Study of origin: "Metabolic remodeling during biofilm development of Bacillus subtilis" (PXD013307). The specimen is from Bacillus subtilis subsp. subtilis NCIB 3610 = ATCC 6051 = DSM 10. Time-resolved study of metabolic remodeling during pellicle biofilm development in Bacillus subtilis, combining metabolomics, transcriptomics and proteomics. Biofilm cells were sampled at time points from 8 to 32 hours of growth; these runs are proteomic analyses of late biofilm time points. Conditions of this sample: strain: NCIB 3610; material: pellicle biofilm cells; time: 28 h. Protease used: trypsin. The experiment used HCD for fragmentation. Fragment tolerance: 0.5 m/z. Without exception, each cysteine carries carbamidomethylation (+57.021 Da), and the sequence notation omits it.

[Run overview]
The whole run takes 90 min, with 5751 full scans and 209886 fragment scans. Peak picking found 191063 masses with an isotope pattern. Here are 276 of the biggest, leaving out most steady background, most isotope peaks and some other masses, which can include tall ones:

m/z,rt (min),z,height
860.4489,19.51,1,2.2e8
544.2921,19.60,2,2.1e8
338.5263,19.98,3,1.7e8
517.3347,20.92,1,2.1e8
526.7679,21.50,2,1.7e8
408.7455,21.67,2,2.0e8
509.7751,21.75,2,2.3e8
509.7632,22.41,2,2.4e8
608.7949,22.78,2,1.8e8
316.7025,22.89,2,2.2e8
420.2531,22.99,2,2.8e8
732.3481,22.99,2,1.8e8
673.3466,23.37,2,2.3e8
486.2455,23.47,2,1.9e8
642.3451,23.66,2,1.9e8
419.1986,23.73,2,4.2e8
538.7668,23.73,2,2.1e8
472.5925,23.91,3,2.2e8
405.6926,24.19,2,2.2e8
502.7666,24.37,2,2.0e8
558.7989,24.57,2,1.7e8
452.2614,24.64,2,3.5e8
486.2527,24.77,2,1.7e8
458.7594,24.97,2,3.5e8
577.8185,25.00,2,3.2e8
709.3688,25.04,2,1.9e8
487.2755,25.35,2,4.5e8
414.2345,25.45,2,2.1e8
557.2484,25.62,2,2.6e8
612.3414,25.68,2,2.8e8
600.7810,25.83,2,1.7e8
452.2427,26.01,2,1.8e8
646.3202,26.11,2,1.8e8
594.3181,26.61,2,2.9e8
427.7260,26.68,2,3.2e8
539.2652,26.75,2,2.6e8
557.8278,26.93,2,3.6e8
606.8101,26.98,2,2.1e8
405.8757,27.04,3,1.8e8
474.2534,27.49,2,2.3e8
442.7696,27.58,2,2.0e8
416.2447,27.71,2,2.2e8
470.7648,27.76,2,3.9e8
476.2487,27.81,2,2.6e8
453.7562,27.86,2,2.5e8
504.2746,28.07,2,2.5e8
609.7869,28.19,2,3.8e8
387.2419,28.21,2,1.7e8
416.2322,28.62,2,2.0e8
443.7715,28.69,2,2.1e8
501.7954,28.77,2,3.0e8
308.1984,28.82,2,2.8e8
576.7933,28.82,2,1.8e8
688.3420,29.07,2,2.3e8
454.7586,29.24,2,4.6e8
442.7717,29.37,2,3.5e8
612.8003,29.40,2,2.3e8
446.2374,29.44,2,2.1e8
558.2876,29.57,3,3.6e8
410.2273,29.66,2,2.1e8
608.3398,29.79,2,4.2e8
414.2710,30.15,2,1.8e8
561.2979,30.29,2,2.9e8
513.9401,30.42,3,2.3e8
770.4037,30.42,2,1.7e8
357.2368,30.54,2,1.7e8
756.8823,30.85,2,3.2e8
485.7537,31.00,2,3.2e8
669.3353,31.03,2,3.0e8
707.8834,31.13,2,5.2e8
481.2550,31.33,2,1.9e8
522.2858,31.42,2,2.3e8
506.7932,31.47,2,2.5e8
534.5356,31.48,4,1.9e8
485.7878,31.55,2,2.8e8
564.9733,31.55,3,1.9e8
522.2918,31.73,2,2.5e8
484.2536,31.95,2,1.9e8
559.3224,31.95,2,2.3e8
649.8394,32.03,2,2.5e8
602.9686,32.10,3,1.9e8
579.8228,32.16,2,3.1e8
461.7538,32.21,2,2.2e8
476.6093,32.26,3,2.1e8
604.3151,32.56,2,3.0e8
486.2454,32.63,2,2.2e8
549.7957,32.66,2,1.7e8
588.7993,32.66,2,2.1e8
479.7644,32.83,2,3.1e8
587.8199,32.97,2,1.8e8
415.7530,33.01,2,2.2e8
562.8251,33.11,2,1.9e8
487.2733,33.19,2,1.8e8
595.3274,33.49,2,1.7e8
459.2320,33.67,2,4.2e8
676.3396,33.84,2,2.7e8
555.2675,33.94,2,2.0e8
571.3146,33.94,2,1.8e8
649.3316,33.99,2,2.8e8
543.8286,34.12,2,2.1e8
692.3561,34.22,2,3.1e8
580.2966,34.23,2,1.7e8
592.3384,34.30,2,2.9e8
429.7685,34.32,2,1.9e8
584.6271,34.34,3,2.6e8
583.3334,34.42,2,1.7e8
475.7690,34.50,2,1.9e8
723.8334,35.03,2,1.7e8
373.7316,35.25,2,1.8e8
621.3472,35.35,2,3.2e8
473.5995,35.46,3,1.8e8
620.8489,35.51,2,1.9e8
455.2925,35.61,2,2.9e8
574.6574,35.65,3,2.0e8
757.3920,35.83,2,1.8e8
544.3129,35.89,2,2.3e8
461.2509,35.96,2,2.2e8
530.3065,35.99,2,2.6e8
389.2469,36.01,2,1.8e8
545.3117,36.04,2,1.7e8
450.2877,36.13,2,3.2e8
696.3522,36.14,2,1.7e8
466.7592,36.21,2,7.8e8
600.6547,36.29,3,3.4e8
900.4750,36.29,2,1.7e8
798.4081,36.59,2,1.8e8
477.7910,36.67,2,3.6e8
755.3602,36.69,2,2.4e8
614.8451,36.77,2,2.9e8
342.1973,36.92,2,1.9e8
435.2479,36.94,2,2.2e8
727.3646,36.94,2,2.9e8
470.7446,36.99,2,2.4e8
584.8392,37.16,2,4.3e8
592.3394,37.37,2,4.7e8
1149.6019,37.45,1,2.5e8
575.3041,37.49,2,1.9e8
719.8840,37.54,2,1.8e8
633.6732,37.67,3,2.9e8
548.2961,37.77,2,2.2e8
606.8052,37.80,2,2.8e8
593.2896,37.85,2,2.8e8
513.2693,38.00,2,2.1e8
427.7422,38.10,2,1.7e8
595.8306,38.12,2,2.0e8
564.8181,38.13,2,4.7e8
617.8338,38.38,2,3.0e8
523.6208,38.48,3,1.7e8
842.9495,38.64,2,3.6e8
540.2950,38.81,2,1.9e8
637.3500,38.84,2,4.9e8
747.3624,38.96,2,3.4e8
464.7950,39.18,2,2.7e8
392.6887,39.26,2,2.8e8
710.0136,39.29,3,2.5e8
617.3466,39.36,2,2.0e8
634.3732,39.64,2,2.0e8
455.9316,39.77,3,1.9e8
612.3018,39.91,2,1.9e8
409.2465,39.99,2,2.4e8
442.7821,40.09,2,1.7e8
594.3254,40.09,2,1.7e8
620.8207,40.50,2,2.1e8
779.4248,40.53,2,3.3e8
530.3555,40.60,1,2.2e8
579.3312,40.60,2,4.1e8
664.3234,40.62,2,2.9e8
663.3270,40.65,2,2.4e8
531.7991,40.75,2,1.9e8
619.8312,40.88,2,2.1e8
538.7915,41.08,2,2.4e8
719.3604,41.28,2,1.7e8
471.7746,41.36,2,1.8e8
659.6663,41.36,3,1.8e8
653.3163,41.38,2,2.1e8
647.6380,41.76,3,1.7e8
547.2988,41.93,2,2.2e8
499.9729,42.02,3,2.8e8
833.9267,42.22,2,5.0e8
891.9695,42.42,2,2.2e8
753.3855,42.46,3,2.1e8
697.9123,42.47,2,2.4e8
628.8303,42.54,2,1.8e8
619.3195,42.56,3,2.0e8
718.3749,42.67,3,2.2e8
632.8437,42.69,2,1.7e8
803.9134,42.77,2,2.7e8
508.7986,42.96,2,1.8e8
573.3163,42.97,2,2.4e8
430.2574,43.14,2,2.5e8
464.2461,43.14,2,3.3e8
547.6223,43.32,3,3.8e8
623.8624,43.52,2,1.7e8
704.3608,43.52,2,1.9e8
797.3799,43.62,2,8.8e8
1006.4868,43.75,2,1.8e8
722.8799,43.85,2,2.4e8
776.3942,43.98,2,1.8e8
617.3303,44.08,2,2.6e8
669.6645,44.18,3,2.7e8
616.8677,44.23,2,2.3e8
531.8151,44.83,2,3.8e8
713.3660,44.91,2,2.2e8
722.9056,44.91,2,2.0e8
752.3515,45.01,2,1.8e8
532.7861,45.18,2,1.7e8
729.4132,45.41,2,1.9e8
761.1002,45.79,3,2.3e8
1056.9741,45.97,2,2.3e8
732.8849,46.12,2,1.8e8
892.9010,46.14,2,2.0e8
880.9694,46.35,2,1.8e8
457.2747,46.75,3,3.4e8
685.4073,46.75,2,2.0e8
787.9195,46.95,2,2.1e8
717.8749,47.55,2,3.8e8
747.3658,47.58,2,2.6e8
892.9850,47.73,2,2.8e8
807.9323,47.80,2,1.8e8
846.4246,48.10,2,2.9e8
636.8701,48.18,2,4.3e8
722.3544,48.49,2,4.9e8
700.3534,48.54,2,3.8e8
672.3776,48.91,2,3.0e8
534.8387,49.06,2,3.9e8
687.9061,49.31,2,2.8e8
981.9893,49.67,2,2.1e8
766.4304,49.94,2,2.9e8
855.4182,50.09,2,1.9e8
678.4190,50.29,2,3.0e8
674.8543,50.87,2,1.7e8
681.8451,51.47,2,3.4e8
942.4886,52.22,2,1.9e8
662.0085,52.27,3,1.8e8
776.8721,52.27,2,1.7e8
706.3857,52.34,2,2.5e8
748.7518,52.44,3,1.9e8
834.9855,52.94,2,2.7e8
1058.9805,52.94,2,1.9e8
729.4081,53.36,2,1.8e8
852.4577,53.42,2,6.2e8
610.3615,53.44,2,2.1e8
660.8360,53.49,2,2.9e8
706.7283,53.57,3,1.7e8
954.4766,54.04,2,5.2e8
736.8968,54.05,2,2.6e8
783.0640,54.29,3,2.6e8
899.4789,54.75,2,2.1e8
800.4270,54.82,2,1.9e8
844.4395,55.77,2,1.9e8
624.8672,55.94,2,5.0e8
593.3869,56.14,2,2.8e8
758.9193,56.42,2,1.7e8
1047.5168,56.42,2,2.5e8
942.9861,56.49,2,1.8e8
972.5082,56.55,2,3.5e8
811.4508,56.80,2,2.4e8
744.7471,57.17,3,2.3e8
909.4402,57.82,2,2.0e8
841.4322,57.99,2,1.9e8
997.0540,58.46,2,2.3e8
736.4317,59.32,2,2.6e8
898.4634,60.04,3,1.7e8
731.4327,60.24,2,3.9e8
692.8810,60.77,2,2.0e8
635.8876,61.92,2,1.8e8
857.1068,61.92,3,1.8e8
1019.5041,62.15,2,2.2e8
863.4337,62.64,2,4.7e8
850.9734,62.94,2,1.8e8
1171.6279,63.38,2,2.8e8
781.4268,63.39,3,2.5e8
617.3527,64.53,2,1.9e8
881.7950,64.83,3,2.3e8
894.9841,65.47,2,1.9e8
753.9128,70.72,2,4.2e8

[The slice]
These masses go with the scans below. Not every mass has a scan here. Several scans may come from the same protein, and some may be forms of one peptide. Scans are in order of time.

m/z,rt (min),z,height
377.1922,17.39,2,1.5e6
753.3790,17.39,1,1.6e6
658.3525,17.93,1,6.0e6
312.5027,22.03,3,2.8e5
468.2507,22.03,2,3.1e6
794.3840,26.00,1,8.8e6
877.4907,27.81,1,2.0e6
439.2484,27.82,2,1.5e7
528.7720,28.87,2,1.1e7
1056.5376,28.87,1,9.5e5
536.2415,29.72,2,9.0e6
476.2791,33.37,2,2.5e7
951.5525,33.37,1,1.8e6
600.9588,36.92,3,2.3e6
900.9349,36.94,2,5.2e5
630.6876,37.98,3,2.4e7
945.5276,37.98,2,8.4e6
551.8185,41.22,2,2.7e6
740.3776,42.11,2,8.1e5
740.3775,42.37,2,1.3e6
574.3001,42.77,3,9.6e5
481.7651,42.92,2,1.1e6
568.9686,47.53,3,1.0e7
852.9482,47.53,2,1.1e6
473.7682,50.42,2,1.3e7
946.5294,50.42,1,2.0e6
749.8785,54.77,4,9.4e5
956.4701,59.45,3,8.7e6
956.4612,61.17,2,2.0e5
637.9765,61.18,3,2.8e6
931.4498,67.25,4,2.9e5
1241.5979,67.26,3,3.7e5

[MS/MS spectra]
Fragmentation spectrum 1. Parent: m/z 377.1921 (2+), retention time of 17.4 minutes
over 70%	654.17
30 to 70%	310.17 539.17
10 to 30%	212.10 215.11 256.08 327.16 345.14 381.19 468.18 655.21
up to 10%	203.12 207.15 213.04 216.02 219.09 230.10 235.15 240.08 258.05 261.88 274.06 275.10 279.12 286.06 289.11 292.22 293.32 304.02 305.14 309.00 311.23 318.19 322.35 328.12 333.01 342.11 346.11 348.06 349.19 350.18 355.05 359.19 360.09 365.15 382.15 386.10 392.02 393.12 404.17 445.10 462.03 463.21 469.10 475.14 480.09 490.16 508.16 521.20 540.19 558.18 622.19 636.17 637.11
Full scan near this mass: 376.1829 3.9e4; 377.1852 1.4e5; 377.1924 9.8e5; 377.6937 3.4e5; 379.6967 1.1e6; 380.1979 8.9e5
Sequences that fit:
- VDASAYK: very strong
Source protein: Putative aspartate aminotransferase YhdR (yhdR, O07587)
Annotation: 310.17 (y2); 381.19 (y3); 468.18 (y4); 539.17 (y5); 654.17 (y6); 215.11 (b2); 286.06 (b3); 521.20 (y5-18); 636.17 (y6-18); 258.05 (a3); 345.14 (a4); 382.15 (y3 isotope); 469.10 (y4 isotope); 540.19 (y5 isotope); 637.11 (y6-18 isotope); 655.21 (y6 isotope)

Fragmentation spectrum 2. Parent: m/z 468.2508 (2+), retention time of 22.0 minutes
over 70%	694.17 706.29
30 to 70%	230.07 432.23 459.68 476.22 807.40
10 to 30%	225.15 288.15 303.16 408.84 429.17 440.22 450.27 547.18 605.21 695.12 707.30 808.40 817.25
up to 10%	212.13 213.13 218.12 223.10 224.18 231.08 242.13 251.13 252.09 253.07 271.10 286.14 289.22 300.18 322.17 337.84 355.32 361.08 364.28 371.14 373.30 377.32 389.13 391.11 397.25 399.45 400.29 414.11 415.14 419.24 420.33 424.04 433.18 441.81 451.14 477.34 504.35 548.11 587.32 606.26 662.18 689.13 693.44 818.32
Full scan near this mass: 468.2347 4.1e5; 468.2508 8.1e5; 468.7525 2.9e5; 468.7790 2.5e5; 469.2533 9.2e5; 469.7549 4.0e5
Sequences that fit:
- KLFDEGAR: very strong
Source protein: Putative aspartate aminotransferase YhdR (yhdR, O07587)
Annotation: 303.16 (y3); 432.23 (y4); 547.18 (y5); 694.17 (y6); 807.40 (y7); 242.13 (b2); 389.13 (b3); 504.35 (b4); 286.14 (y3-17); 414.11 (y4-18); 415.14 (y4-17); 224.18 (b2-18); 225.15 (b2-17); 371.14 (b3-18); 459.68 (prec-18(2+)); 433.18 (y4 isotope); 548.11 (y5 isotope); 695.12 (y6 isotope); 808.40 (y7 isotope)

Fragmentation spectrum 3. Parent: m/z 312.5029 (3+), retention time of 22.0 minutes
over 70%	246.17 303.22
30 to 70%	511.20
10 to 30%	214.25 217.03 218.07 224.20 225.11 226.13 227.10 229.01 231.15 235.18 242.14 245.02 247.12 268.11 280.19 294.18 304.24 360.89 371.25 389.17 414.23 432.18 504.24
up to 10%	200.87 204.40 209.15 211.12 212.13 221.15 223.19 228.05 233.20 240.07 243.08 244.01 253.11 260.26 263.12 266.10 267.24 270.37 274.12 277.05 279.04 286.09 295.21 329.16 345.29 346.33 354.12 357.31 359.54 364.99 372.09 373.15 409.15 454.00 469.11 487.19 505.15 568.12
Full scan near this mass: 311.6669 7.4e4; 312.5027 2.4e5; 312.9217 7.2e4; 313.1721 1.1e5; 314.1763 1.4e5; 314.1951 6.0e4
The same neutral mass as scan 2, at another charge and at about the same time. Recurring here: that scan's b2, b3, b4, y3 and y4.
Sequences that fit:
- KLFDEGAR: strong
Source protein: Putative aspartate aminotransferase YhdR (yhdR, O07587)
Annotation: 246.17 (y2); 303.22 (y3); 432.18 (y4); 274.12 (y5(2+)); 242.14 (b2); 389.17 (b3); 504.24 (b4); 286.09 (y3-17); 371.25 (b3-18); 505.15 (b4 isotope)

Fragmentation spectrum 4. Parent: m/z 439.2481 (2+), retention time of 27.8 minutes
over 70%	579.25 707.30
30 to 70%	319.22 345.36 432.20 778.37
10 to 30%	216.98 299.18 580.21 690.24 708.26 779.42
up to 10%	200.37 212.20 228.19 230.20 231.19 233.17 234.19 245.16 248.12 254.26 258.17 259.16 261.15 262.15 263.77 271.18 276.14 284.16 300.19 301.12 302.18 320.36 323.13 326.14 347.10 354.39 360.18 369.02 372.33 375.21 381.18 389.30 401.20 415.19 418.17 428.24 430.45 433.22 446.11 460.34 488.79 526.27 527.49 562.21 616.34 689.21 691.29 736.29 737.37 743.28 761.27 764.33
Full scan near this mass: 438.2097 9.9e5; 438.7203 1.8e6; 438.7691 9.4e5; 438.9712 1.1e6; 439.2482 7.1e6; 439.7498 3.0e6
Sequences that fit:
- VAQFLGSR: very strong
Source protein: Putative aspartate aminotransferase YhdR (yhdR, O07587)
Annotation: 262.15 (y2); 319.22 (y3); 432.20 (y4); 216.98 (y4(2+)); 579.25 (y5); 707.30 (y6); 778.37 (y7); 299.18 (b3); 446.11 (b4); 616.34 (b6); 302.18 (y3-17); 415.19 (y4-17); 562.21 (y5-17); 690.24 (y6-17); 345.36 (y6-18(2+)); 428.24 (b4-18); 271.18 (a3); 433.22 (y4 isotope); 580.21 (y5 isotope); 691.29 (y6-17 isotope); 708.26 (y6 isotope); 779.42 (y7 isotope)

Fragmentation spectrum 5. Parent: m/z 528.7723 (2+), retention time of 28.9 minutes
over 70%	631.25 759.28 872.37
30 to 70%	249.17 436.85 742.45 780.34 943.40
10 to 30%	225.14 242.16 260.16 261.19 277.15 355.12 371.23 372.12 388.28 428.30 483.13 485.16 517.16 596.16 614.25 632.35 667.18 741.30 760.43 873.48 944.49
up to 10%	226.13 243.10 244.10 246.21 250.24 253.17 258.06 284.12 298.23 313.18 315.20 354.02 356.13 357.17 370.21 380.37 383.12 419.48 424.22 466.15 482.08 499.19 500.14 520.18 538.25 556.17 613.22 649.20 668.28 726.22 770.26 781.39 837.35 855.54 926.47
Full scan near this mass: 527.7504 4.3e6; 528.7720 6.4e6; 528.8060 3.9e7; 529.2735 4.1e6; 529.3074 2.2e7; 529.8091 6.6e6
Sequences that fit:
- LYIENYGGK: strong
Source protein: Putative aspartate aminotransferase YhdR (yhdR, O07587)
Annotation: 424.22 (y4); 538.25 (y5); 667.18 (y6); 780.34 (y7); 943.40 (y8); 277.15 (b2); 649.20 (y6-18); 926.47 (y8-17); 372.12 (b3-18); 249.17 (a2); 668.28 (y6 isotope); 781.39 (y7 isotope); 944.49 (y8 isotope)

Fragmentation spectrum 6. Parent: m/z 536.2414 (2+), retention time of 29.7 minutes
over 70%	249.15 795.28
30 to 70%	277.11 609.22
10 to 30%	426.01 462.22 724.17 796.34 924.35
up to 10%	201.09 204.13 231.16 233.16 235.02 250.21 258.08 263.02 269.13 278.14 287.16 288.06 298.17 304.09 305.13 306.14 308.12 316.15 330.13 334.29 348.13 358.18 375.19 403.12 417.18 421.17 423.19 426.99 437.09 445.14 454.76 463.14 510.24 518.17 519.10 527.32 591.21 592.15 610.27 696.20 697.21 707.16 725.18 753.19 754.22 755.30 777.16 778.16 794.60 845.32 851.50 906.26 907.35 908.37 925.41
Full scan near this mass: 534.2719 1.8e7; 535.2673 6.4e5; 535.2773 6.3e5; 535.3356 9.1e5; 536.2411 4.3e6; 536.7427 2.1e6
Sequences that fit:
- FEADFSAER: very strong
Source protein: Putative aspartate aminotransferase YhdR (yhdR, O07587)
Annotation: 304.09 (y2); 375.19 (y3); 462.22 (y4); 609.22 (y5); 724.17 (y6); 795.28 (y7); 924.35 (y8); 277.11 (b2); 348.13 (b3); 287.16 (y2-17); 358.18 (y3-17); 906.26 (y8-18); 249.15 (a2); 527.32 (prec-18(2+)); 725.18 (y6 isotope); 796.34 (y7 isotope); 925.41 (y8 isotope)

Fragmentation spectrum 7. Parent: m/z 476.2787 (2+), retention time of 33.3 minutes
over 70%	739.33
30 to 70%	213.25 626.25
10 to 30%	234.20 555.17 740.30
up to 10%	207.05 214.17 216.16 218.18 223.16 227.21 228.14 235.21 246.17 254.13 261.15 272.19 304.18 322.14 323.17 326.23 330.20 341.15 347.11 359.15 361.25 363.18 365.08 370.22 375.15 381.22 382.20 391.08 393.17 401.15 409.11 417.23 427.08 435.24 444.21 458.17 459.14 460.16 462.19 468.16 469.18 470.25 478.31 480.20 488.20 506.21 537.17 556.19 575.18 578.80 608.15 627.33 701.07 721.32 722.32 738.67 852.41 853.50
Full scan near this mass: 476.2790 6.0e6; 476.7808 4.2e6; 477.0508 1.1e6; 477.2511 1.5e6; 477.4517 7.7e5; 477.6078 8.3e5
Sequences that fit:
- VILASSFSK: very strong
Source protein: Putative aspartate aminotransferase YhdR (yhdR, O07587)
Annotation: 234.20 (y2); 381.22 (y3); 468.16 (y4); 555.17 (y5); 626.25 (y6); 739.33 (y7); 852.41 (y8); 213.25 (b2); 326.23 (b3); 216.16 (y2-18); 608.15 (y6-18); 721.32 (y7-18); 382.20 (y3 isotope); 469.18 (y4 isotope); 556.19 (y5 isotope); 627.33 (y6 isotope); 740.30 (y7 isotope); 853.50 (y8 isotope)

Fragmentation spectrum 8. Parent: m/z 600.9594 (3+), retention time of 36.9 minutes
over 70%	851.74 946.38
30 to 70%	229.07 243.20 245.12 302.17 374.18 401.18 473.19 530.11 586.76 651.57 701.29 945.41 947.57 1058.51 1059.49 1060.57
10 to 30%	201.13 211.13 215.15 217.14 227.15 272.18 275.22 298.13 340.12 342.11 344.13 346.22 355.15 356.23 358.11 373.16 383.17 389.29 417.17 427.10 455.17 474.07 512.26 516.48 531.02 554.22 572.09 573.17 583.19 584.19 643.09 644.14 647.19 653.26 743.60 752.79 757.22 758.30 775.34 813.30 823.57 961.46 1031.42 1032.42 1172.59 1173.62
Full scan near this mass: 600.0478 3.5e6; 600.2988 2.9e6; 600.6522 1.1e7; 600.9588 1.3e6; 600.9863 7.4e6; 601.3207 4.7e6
Sequences that fit:
- SPIEDEVAFCVHAAQK: strong
Source protein: Putative aspartate aminotransferase YhdR (yhdR, O07587)
Annotation: 275.22 (y2); 346.22 (y3); 417.17 (y4); 554.22 (y5); 813.30 (y7); 1031.42 (y9); 516.48 (y9(2+)); 752.79 (y13(2+)); 572.09 (y15(3+)); 298.13 (b3); 427.10 (b4); 653.26 (y6 or b6-18); 1032.42 (y9 isotope)

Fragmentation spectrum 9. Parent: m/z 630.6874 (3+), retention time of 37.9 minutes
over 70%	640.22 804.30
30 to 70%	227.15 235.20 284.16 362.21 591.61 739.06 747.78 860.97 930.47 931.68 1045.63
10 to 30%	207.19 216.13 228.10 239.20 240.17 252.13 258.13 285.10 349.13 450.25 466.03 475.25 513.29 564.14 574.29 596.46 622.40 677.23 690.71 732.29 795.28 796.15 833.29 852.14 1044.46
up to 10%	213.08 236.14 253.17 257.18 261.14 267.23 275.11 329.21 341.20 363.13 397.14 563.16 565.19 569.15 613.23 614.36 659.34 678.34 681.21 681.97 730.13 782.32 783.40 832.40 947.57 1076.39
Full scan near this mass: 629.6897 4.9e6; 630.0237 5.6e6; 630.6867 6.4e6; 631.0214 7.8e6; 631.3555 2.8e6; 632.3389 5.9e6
Sequences that fit:
- GLILNTPHNPTGTVLSQK: very strong
Source protein: Putative aspartate aminotransferase YhdR (yhdR, O07587)
Annotation: 275.11 (y2); 362.21 (y3); 475.25 (y4); 574.29 (y5); 732.29 (y7); 833.29 (y8); 930.47 (y9); 466.03 (y9(2+)); 1044.46 (y10); 591.61 (y11(2+)); 640.22 (y12(2+)); 747.78 (y14(2+)); 804.30 (y15(2+)); 860.97 (y16(2+)); 284.16 (b3); 397.14 (b4); 659.34 (b13(2+)); 258.13 (y2-17); 329.21 (y6-18(2+)); 363.13 (y3 isotope)

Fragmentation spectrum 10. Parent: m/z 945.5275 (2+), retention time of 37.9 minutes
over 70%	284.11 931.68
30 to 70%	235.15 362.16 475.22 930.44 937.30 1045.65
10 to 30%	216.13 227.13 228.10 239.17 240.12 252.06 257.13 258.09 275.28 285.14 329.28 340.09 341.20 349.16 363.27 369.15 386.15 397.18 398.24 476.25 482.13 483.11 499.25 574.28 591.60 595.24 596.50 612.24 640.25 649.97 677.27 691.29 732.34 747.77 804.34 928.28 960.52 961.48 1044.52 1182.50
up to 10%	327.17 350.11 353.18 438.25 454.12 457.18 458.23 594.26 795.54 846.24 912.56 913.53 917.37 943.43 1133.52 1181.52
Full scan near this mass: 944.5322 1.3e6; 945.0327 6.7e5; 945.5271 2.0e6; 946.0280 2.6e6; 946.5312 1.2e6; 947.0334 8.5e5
The same neutral mass as scan 9, at another charge and at about the same time. Recurring here: that scan's b3, b4, y3, y4, y5, y7, y9 and y10.
Sequences that fit:
- GLILNTPHNPTGTVLSQK: very strong
Source protein: Putative aspartate aminotransferase YhdR (yhdR, O07587)
Annotation: 362.16 (y3); 475.22 (y4); 574.28 (y5); 732.34 (y7); 930.44 (y9); 1044.52 (y10); 1181.52 (y11); 284.11 (b3); 397.18 (b4); 612.24 (b6); 960.52 (b9); 257.13 (y2-18); 258.09 (y2-17); 458.23 (y4-17); 594.26 (b6-18); 595.24 (b6-17); 691.29 (b7-18); 943.43 (b9-17); 369.15 (a4); 937.30 (prec-17(2+)); 363.27 (y3 isotope)

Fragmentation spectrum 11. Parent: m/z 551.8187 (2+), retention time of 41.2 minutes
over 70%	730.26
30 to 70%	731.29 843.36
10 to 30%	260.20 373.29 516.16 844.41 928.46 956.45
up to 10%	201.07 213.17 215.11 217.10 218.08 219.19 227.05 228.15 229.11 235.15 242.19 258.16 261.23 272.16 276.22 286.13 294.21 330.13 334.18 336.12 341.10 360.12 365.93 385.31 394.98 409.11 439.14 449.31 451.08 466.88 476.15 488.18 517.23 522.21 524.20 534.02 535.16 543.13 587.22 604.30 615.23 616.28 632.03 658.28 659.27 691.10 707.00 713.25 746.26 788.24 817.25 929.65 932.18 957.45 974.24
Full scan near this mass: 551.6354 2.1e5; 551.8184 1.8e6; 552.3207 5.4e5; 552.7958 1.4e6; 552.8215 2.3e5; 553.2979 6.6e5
Sequences that fit:
- RDLMVDILK: very strong
Source protein: Putative aspartate aminotransferase YhdR (yhdR, O07587)
Annotation: 260.20 (y2); 373.29 (y3); 272.16 (b2); 516.16 (b4); 615.23 (b5); 730.26 (b6); 843.36 (b7); 956.45 (b8); 242.19 (y2-18); 713.25 (b6-17); 928.46 (y8-18 or a8); 517.23 (b4 isotope); 616.28 (b5 isotope); 731.29 (b6 isotope); 844.41 (b7 isotope); 957.45 (b8 isotope)

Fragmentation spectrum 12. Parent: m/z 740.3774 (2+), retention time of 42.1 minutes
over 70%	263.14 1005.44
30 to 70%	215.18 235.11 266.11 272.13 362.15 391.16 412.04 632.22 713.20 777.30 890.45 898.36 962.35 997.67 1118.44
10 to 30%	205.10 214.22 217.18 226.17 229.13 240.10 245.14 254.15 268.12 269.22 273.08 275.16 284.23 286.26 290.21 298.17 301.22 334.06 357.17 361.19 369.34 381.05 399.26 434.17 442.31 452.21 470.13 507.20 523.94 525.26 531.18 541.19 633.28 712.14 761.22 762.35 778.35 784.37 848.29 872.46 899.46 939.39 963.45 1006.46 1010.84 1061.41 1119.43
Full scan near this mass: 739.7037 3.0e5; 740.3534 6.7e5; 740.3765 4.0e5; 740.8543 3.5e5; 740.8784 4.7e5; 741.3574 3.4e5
Sequences that fit:
- TLGFVNAPVM(ox)MQR: strong
- TLGFVNAPVMM(ox)QR: very weak
Localization is not certain.
Source protein: Putative aspartate aminotransferase YhdR (yhdR, O07587)
Annotation (first sequence): 434.17 (y3); 777.30 (y6); 848.29 (y7); 962.35 (y8); 1061.41 (y9); 531.18 (y9(2+)); 215.18 (b2); 272.13 (b3); 632.22 (b6); 254.15 (b3-18); 391.16 (a4); 778.35 (y6 isotope); 963.45 (y8 isotope)

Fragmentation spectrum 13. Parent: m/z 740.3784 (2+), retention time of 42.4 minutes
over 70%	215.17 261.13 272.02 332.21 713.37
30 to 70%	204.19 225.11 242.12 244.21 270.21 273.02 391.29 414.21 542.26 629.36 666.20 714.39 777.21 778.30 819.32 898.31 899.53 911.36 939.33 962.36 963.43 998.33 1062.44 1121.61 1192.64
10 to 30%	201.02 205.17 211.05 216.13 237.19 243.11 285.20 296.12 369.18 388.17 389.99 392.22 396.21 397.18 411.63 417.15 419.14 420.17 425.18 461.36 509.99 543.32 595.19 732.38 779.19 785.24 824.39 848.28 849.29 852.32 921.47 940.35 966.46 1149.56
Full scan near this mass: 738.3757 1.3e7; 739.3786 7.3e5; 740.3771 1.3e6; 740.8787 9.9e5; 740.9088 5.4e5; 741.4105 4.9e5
Same precursor as scan 12 and at about the same time. Recurring here: scan 12's b2, b3, y6, y7 and y8.
Sequences that fit:
- TLGFVNAPVM(ox)MQR: weak
- TLGFVNAPVMM(ox)QR: very weak
Localization is not certain.
Source protein: Putative aspartate aminotransferase YhdR (yhdR, O07587)
Annotation (first sequence): 777.21 (y6); 848.28 (y7); 962.36 (y8); 215.17 (b2); 272.02 (b3); 419.14 (b4); 899.53 (b9); 285.20 (y2-18); 417.15 (y3-17); 244.21 (a3)

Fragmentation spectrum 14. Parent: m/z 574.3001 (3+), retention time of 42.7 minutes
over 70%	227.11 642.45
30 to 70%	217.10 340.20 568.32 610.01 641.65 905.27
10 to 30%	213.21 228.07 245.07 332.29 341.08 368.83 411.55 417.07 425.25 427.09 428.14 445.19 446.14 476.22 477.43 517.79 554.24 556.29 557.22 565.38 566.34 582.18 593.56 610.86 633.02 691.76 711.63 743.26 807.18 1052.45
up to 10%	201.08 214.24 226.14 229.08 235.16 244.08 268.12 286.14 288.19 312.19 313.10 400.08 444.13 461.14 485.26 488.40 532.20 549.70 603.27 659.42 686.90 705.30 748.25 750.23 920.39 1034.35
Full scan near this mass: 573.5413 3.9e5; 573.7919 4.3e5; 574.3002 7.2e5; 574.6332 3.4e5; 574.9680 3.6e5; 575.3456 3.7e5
Sequences that fit:
- LLIVPSSGFGM(ox)SGHFR: very strong
Source protein: Putative aspartate aminotransferase YhdR (yhdR, O07587)
Annotation: 603.27 (y5); 750.23 (y6); 807.18 (y7); 549.70 (y10(2+)); 593.56 (y11(2+)); 641.65 (y12(2+)); 748.25 (y14(2+)); 227.11 (b2); 340.20 (b3); 312.19 (a3 or b6(2+)); 477.43 (b10-18(2+) or y8(2+)); 568.32 (prec-18(3+))

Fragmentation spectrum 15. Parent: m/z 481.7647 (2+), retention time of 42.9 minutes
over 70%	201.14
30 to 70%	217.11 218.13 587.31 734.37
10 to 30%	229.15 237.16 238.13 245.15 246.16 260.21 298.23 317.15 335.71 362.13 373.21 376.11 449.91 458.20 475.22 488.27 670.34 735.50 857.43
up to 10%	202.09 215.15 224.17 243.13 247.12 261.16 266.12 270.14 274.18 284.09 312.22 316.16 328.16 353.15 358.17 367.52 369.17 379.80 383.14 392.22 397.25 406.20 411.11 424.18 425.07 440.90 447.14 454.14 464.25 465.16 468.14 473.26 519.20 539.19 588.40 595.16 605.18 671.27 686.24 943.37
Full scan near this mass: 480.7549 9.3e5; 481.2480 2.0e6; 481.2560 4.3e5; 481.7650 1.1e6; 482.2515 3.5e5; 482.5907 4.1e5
Compared with scan 11, this peptide measures about 140.11 Da lighter. Shared peaks include that scan's y2 and y3. Moved by the same mass: that scan's b4 to 376.11 (b3 here), b5 to 475.22 (b4 here).
Sequences that fit:
- DLM(ox)VDILK: very strong
Source protein: Putative aspartate aminotransferase YhdR (yhdR, O07587)
Annotation: 260.21 (y2); 373.21 (y3); 488.27 (y4); 587.31 (y5); 734.37 (y6); 424.18 (y7(2+)); 229.15 (b2); 376.11 (b3); 475.22 (b4); 243.13 (y2-17); 358.17 (b3-18); 201.14 (a2); 588.40 (y5 isotope); 735.50 (y6 isotope)

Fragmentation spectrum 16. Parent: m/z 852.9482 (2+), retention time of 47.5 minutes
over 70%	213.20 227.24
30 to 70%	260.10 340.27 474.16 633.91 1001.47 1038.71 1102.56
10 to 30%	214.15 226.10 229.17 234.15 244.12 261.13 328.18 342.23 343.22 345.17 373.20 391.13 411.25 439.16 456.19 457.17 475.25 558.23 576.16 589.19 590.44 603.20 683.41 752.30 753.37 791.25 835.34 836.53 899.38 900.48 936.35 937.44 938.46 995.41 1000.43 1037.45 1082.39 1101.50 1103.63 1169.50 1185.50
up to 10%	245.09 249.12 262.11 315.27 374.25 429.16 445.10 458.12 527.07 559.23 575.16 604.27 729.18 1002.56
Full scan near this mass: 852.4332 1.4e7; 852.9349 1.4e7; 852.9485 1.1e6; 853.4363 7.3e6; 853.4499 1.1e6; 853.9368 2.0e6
Relative to scan 14, this peptide measures about 16.00 Da lighter. Shared peaks include that scan's b2, b3 and y5. Moved by the same mass, divided by the ion's charge: that scan's y7 to 791.25, y12(2+) to 633.91.
Sequences that fit:
- LLIVPSSGFGMSGHFR: very strong
Source protein: Putative aspartate aminotransferase YhdR (yhdR, O07587)
Annotation: 603.20 (y5); 791.25 (y7); 995.41 (y9); 1082.39 (y10); 1169.50 (y11); 633.91 (y12(2+)); 227.24 (b2); 340.27 (b3); 439.16 (b4); 1102.56 (b11); 411.25 (a4); 1103.63 (b11 isotope)

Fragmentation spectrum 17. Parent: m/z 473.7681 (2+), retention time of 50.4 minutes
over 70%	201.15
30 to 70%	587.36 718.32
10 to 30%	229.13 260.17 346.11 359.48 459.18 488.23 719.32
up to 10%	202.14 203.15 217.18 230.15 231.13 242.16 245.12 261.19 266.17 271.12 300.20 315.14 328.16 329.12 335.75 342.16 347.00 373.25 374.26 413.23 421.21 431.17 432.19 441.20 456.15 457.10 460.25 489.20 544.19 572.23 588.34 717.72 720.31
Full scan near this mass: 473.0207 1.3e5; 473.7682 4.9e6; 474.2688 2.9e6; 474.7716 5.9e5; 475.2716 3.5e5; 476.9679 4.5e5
Against scan 15, the neutral mass is about 15.99 Da lighter. The peaks in common include scan 15's b2, y2, y3, y4 and y5. Moved by the same mass: that scan's b4 to 459.18, y6 to 718.32.
Sequences that fit:
- DLMVDILK: very strong
Source protein: Putative aspartate aminotransferase YhdR (yhdR, O07587)
Annotation: 260.17 (y2); 373.25 (y3); 488.23 (y4); 587.36 (y5); 718.32 (y6); 229.13 (b2); 459.18 (b4); 342.16 (b3-18); 441.20 (b4-18); 201.15 (a2); 431.17 (a4); 374.26 (y3 isotope); 460.25 (b4 isotope); 489.20 (y4 isotope); 588.34 (y5 isotope); 719.32 (y6 isotope)

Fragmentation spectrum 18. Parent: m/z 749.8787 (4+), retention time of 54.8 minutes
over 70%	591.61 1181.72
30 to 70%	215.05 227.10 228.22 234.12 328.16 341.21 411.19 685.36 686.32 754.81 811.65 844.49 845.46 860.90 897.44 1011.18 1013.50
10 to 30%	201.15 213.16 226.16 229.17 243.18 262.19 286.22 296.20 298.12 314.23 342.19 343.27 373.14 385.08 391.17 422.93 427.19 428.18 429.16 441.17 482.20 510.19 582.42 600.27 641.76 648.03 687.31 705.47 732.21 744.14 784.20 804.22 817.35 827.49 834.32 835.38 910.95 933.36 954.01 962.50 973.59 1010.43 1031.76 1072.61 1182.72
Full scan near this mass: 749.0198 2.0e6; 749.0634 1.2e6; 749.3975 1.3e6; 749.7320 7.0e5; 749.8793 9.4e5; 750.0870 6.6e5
Sequences that fit:
- KEFGEDQVFDFSLGNPIVEPPEAFKR via the M+1 peak: strong
Source protein: Putative aspartate aminotransferase YhdR (yhdR, O07587)
Annotation: 844.49 (y7); 422.93 (y7(2+)); 973.59 (y8); 1072.61 (y9); 784.20 (y14(2+)); 296.20 (b5(2+)); 834.32 (b7); 933.36 (b8); 962.50 (b17(2+)); 286.22 (y2-17); 817.35 (b7-17); 827.49 (y15(2+) or y7-17); 845.46 (y7 isotope)

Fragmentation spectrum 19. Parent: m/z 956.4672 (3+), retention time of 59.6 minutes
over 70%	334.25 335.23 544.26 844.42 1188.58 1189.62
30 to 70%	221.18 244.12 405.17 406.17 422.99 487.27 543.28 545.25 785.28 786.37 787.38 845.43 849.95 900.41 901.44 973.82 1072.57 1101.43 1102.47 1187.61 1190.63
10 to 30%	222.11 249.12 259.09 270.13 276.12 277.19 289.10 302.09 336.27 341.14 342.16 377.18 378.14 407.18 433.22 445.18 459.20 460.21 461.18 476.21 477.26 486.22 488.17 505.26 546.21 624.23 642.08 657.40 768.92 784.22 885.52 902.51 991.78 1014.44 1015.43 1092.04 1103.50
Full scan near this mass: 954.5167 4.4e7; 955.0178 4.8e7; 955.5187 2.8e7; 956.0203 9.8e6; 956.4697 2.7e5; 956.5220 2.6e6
Sequences that fit:
- EFGEDQVFDFSLGNPIVEPPEAFKR: strong
Source protein: Putative aspartate aminotransferase YhdR (yhdR, O07587)
Annotation: 844.42 (y7); 422.99 (y7(2+)); 973.82 (y8); 487.27 (y8(2+)); 1072.57 (y9); 642.08 (y11(2+)); 784.22 (y14(2+)); 901.44 (y16(2+)); 334.25 (b3); 433.22 (y3-17); 259.09 (b2-18); 445.18 (b4-18); 249.12 (a2); 845.43 (y7 isotope)

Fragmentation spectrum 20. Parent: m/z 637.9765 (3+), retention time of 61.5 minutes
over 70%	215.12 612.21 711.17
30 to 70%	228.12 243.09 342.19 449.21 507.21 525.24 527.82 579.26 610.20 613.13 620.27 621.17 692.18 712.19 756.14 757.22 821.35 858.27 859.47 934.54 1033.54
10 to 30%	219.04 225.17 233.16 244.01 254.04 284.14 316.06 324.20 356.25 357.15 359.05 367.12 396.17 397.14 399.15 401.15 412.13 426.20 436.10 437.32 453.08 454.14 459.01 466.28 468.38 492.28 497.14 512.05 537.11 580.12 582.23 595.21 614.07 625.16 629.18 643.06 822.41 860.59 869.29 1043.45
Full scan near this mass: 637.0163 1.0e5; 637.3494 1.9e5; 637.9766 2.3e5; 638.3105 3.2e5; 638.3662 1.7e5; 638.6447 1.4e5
Sequences that fit:
- MPDADLLINAFVYCNR: very strong
Source protein: Putative aspartate aminotransferase YhdR (yhdR, O07587)
Annotation: 449.21 (y3); 225.17 (y3(2+)); 612.21 (y4); 711.17 (y5); 356.25 (y5(2+)); 858.27 (y6); 1043.45 (y8); 579.26 (y9(2+)); 692.18 (y11(2+)); 643.06 (b6); 756.14 (b7); 492.28 (b9(2+)); 527.82 (b10(2+)); 595.21 (y4-17); 512.05 (b5-18); 625.16 (b6-18); 426.20 (b8-18(2+)); 316.06 (a3); 869.29 (b8 or b15(2+)); 613.13 (y4 isotope); 859.47 (y6 isotope)

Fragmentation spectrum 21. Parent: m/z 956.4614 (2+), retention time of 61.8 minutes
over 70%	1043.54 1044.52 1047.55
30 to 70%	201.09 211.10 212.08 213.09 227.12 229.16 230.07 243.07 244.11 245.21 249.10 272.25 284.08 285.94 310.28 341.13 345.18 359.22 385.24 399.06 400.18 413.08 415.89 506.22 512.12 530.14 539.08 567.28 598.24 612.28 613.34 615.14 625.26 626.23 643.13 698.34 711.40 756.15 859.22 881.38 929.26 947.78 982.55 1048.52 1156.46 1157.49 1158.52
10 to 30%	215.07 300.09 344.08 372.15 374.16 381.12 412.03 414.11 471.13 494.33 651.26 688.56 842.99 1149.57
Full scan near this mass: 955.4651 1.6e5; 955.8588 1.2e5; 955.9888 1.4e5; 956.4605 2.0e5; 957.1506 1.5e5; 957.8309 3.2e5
Same neutral mass as scan 20, in a different charge state and at about the same time. Shared peaks include scan 20's b6, b7, y4, y5 and y8.
Sequences that fit:
- MPDADLLINAFVYCNR: very strong
Source protein: Putative aspartate aminotransferase YhdR (yhdR, O07587)
Annotation: 612.28 (y4); 711.40 (y5); 929.26 (y7); 1043.54 (y8); 1156.46 (y9); 229.16 (b2); 344.08 (b3); 530.14 (b5); 643.13 (b6); 756.15 (b7); 211.10 (b2-18); 512.12 (b5-18); 625.26 (b6-18); 201.09 (a2); 947.78 (prec-18(2+))

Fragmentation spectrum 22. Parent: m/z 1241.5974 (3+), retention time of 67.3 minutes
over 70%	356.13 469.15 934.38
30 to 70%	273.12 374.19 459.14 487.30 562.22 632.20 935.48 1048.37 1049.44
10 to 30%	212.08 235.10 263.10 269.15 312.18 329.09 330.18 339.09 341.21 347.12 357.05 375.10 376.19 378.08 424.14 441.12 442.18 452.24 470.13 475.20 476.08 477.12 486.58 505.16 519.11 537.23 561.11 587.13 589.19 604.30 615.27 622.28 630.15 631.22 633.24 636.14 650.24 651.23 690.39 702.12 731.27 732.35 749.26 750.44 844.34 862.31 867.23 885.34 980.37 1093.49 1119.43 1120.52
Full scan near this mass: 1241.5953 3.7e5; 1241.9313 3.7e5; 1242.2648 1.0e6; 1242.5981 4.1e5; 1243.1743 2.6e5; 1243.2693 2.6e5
Sequences that fit:
- SGQTIYVLFDEPYSQLIYDEELANPFQSYHR: strong
Source protein: Putative aspartate aminotransferase YhdR (yhdR, O07587)
Annotation: 312.18 (y2); 475.20 (y3); 562.22 (y4); 690.39 (y5); 934.38 (y7); 1048.37 (y8); 1119.43 (y9); 867.23 (y21(3+)); 273.12 (b3); 374.19 (b4); 487.30 (b5); 650.24 (b6); 749.26 (b7); 862.31 (b8); 356.13 (b4-18); 469.15 (b5-18); 632.20 (b6-18); 844.34 (b8-18); 357.05 (b4-18 isotope); 375.10 (b4 isotope); 470.13 (b5-18 isotope); 633.24 (b6-18 isotope); 651.23 (b6 isotope); 750.44 (b7 isotope); 935.48 (y7 isotope); 1049.44 (y8 isotope); 1120.52 (y9 isotope)

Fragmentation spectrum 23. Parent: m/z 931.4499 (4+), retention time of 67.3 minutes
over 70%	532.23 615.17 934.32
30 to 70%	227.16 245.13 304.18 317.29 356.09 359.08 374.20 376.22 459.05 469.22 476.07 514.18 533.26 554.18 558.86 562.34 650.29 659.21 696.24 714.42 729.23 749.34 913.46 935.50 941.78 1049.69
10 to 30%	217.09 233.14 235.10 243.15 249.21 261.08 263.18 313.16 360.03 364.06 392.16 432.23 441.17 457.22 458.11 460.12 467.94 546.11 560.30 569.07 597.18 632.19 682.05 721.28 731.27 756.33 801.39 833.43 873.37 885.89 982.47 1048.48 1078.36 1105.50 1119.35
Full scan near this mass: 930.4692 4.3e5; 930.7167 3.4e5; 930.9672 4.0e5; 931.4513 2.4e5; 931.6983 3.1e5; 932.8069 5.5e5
The same neutral mass as scan 22, in a different charge state and at about the same time. The peaks in common include scan 22's b4, b6, b7, y4, y7, y8 and y9.
Sequences that fit:
- SGQTIYVLFDEPYSQLIYDEELANPFQSYHR: strong
Source protein: Putative aspartate aminotransferase YhdR (yhdR, O07587)
Annotation: 562.34 (y4); 934.32 (y7); 467.94 (y7(2+)); 1048.48 (y8); 1119.35 (y9); 560.30 (y9(2+)); 941.78 (y15(2+)); 1105.50 (y18(2+)); 374.20 (b4); 650.29 (b6); 749.34 (b7); 457.22 (y3-18); 458.11 (y3-17); 731.27 (b7-18); 245.13 (a3); 935.50 (y7 isotope)

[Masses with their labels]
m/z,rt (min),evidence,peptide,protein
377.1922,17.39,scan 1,VDASAYK,yhdR
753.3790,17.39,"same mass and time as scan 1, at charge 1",VDASAYK,yhdR
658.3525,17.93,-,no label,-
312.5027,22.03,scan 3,KLFDEGAR,yhdR
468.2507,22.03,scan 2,KLFDEGAR,yhdR
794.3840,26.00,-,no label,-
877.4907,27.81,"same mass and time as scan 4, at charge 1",VAQFLGSR,yhdR
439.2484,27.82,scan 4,VAQFLGSR,yhdR
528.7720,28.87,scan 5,LYIENYGGK,yhdR
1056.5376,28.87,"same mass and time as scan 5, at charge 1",LYIENYGGK,yhdR
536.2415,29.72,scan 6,FEADFSAER,yhdR
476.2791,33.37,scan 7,VILASSFSK,yhdR
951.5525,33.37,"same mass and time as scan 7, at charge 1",VILASSFSK,yhdR
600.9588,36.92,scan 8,SPIEDEVAFCVHAAQK,yhdR
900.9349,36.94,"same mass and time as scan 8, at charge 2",SPIEDEVAFCVHAAQK,yhdR
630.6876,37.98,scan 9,GLILNTPHNPTGTVLSQK,yhdR
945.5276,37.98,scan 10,GLILNTPHNPTGTVLSQK,yhdR
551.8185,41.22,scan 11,RDLMVDILK,yhdR
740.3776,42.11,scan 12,TLGFVNAPVM(ox)MQR (site uncertain),yhdR
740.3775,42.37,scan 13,TLGFVNAPVM(ox)MQR (site uncertain),yhdR
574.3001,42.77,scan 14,LLIVPSSGFGM(ox)SGHFR,yhdR
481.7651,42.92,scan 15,DLM(ox)VDILK,yhdR
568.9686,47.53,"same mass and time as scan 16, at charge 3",LLIVPSSGFGMSGHFR,yhdR
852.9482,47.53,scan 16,LLIVPSSGFGMSGHFR,yhdR
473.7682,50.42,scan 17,DLMVDILK,yhdR
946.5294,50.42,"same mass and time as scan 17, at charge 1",DLMVDILK,yhdR
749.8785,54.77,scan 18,KEFGEDQVFDFSLGNPIVEPPEAFKR via the M+1 peak,yhdR
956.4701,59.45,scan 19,EFGEDQVFDFSLGNPIVEPPEAFKR,yhdR
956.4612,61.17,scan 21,MPDADLLINAFVYCNR,yhdR
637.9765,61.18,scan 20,MPDADLLINAFVYCNR,yhdR
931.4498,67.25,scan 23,SGQTIYVLFDEPYSQLIYDEELANPFQSYHR,yhdR
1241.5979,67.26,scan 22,SGQTIYVLFDEPYSQLIYDEELANPFQSYHR,yhdR

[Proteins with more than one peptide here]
- Scans 1, 2, 3, 4, 5, 6, 7, 8, 9, 10, 11, 12, 13, 14, 15, 16, 17, 18, 19, 20, 21, 22 and 23: 16 peptides of Putative aspartate aminotransferase YhdR (yhdR, O07587). These scans cover residues 22-29, 32-57, 83-99, 136-144, 171-188, 204-243, 261-289, 299-305, 308-316, 335-350 and 353-368 of its 393 residues.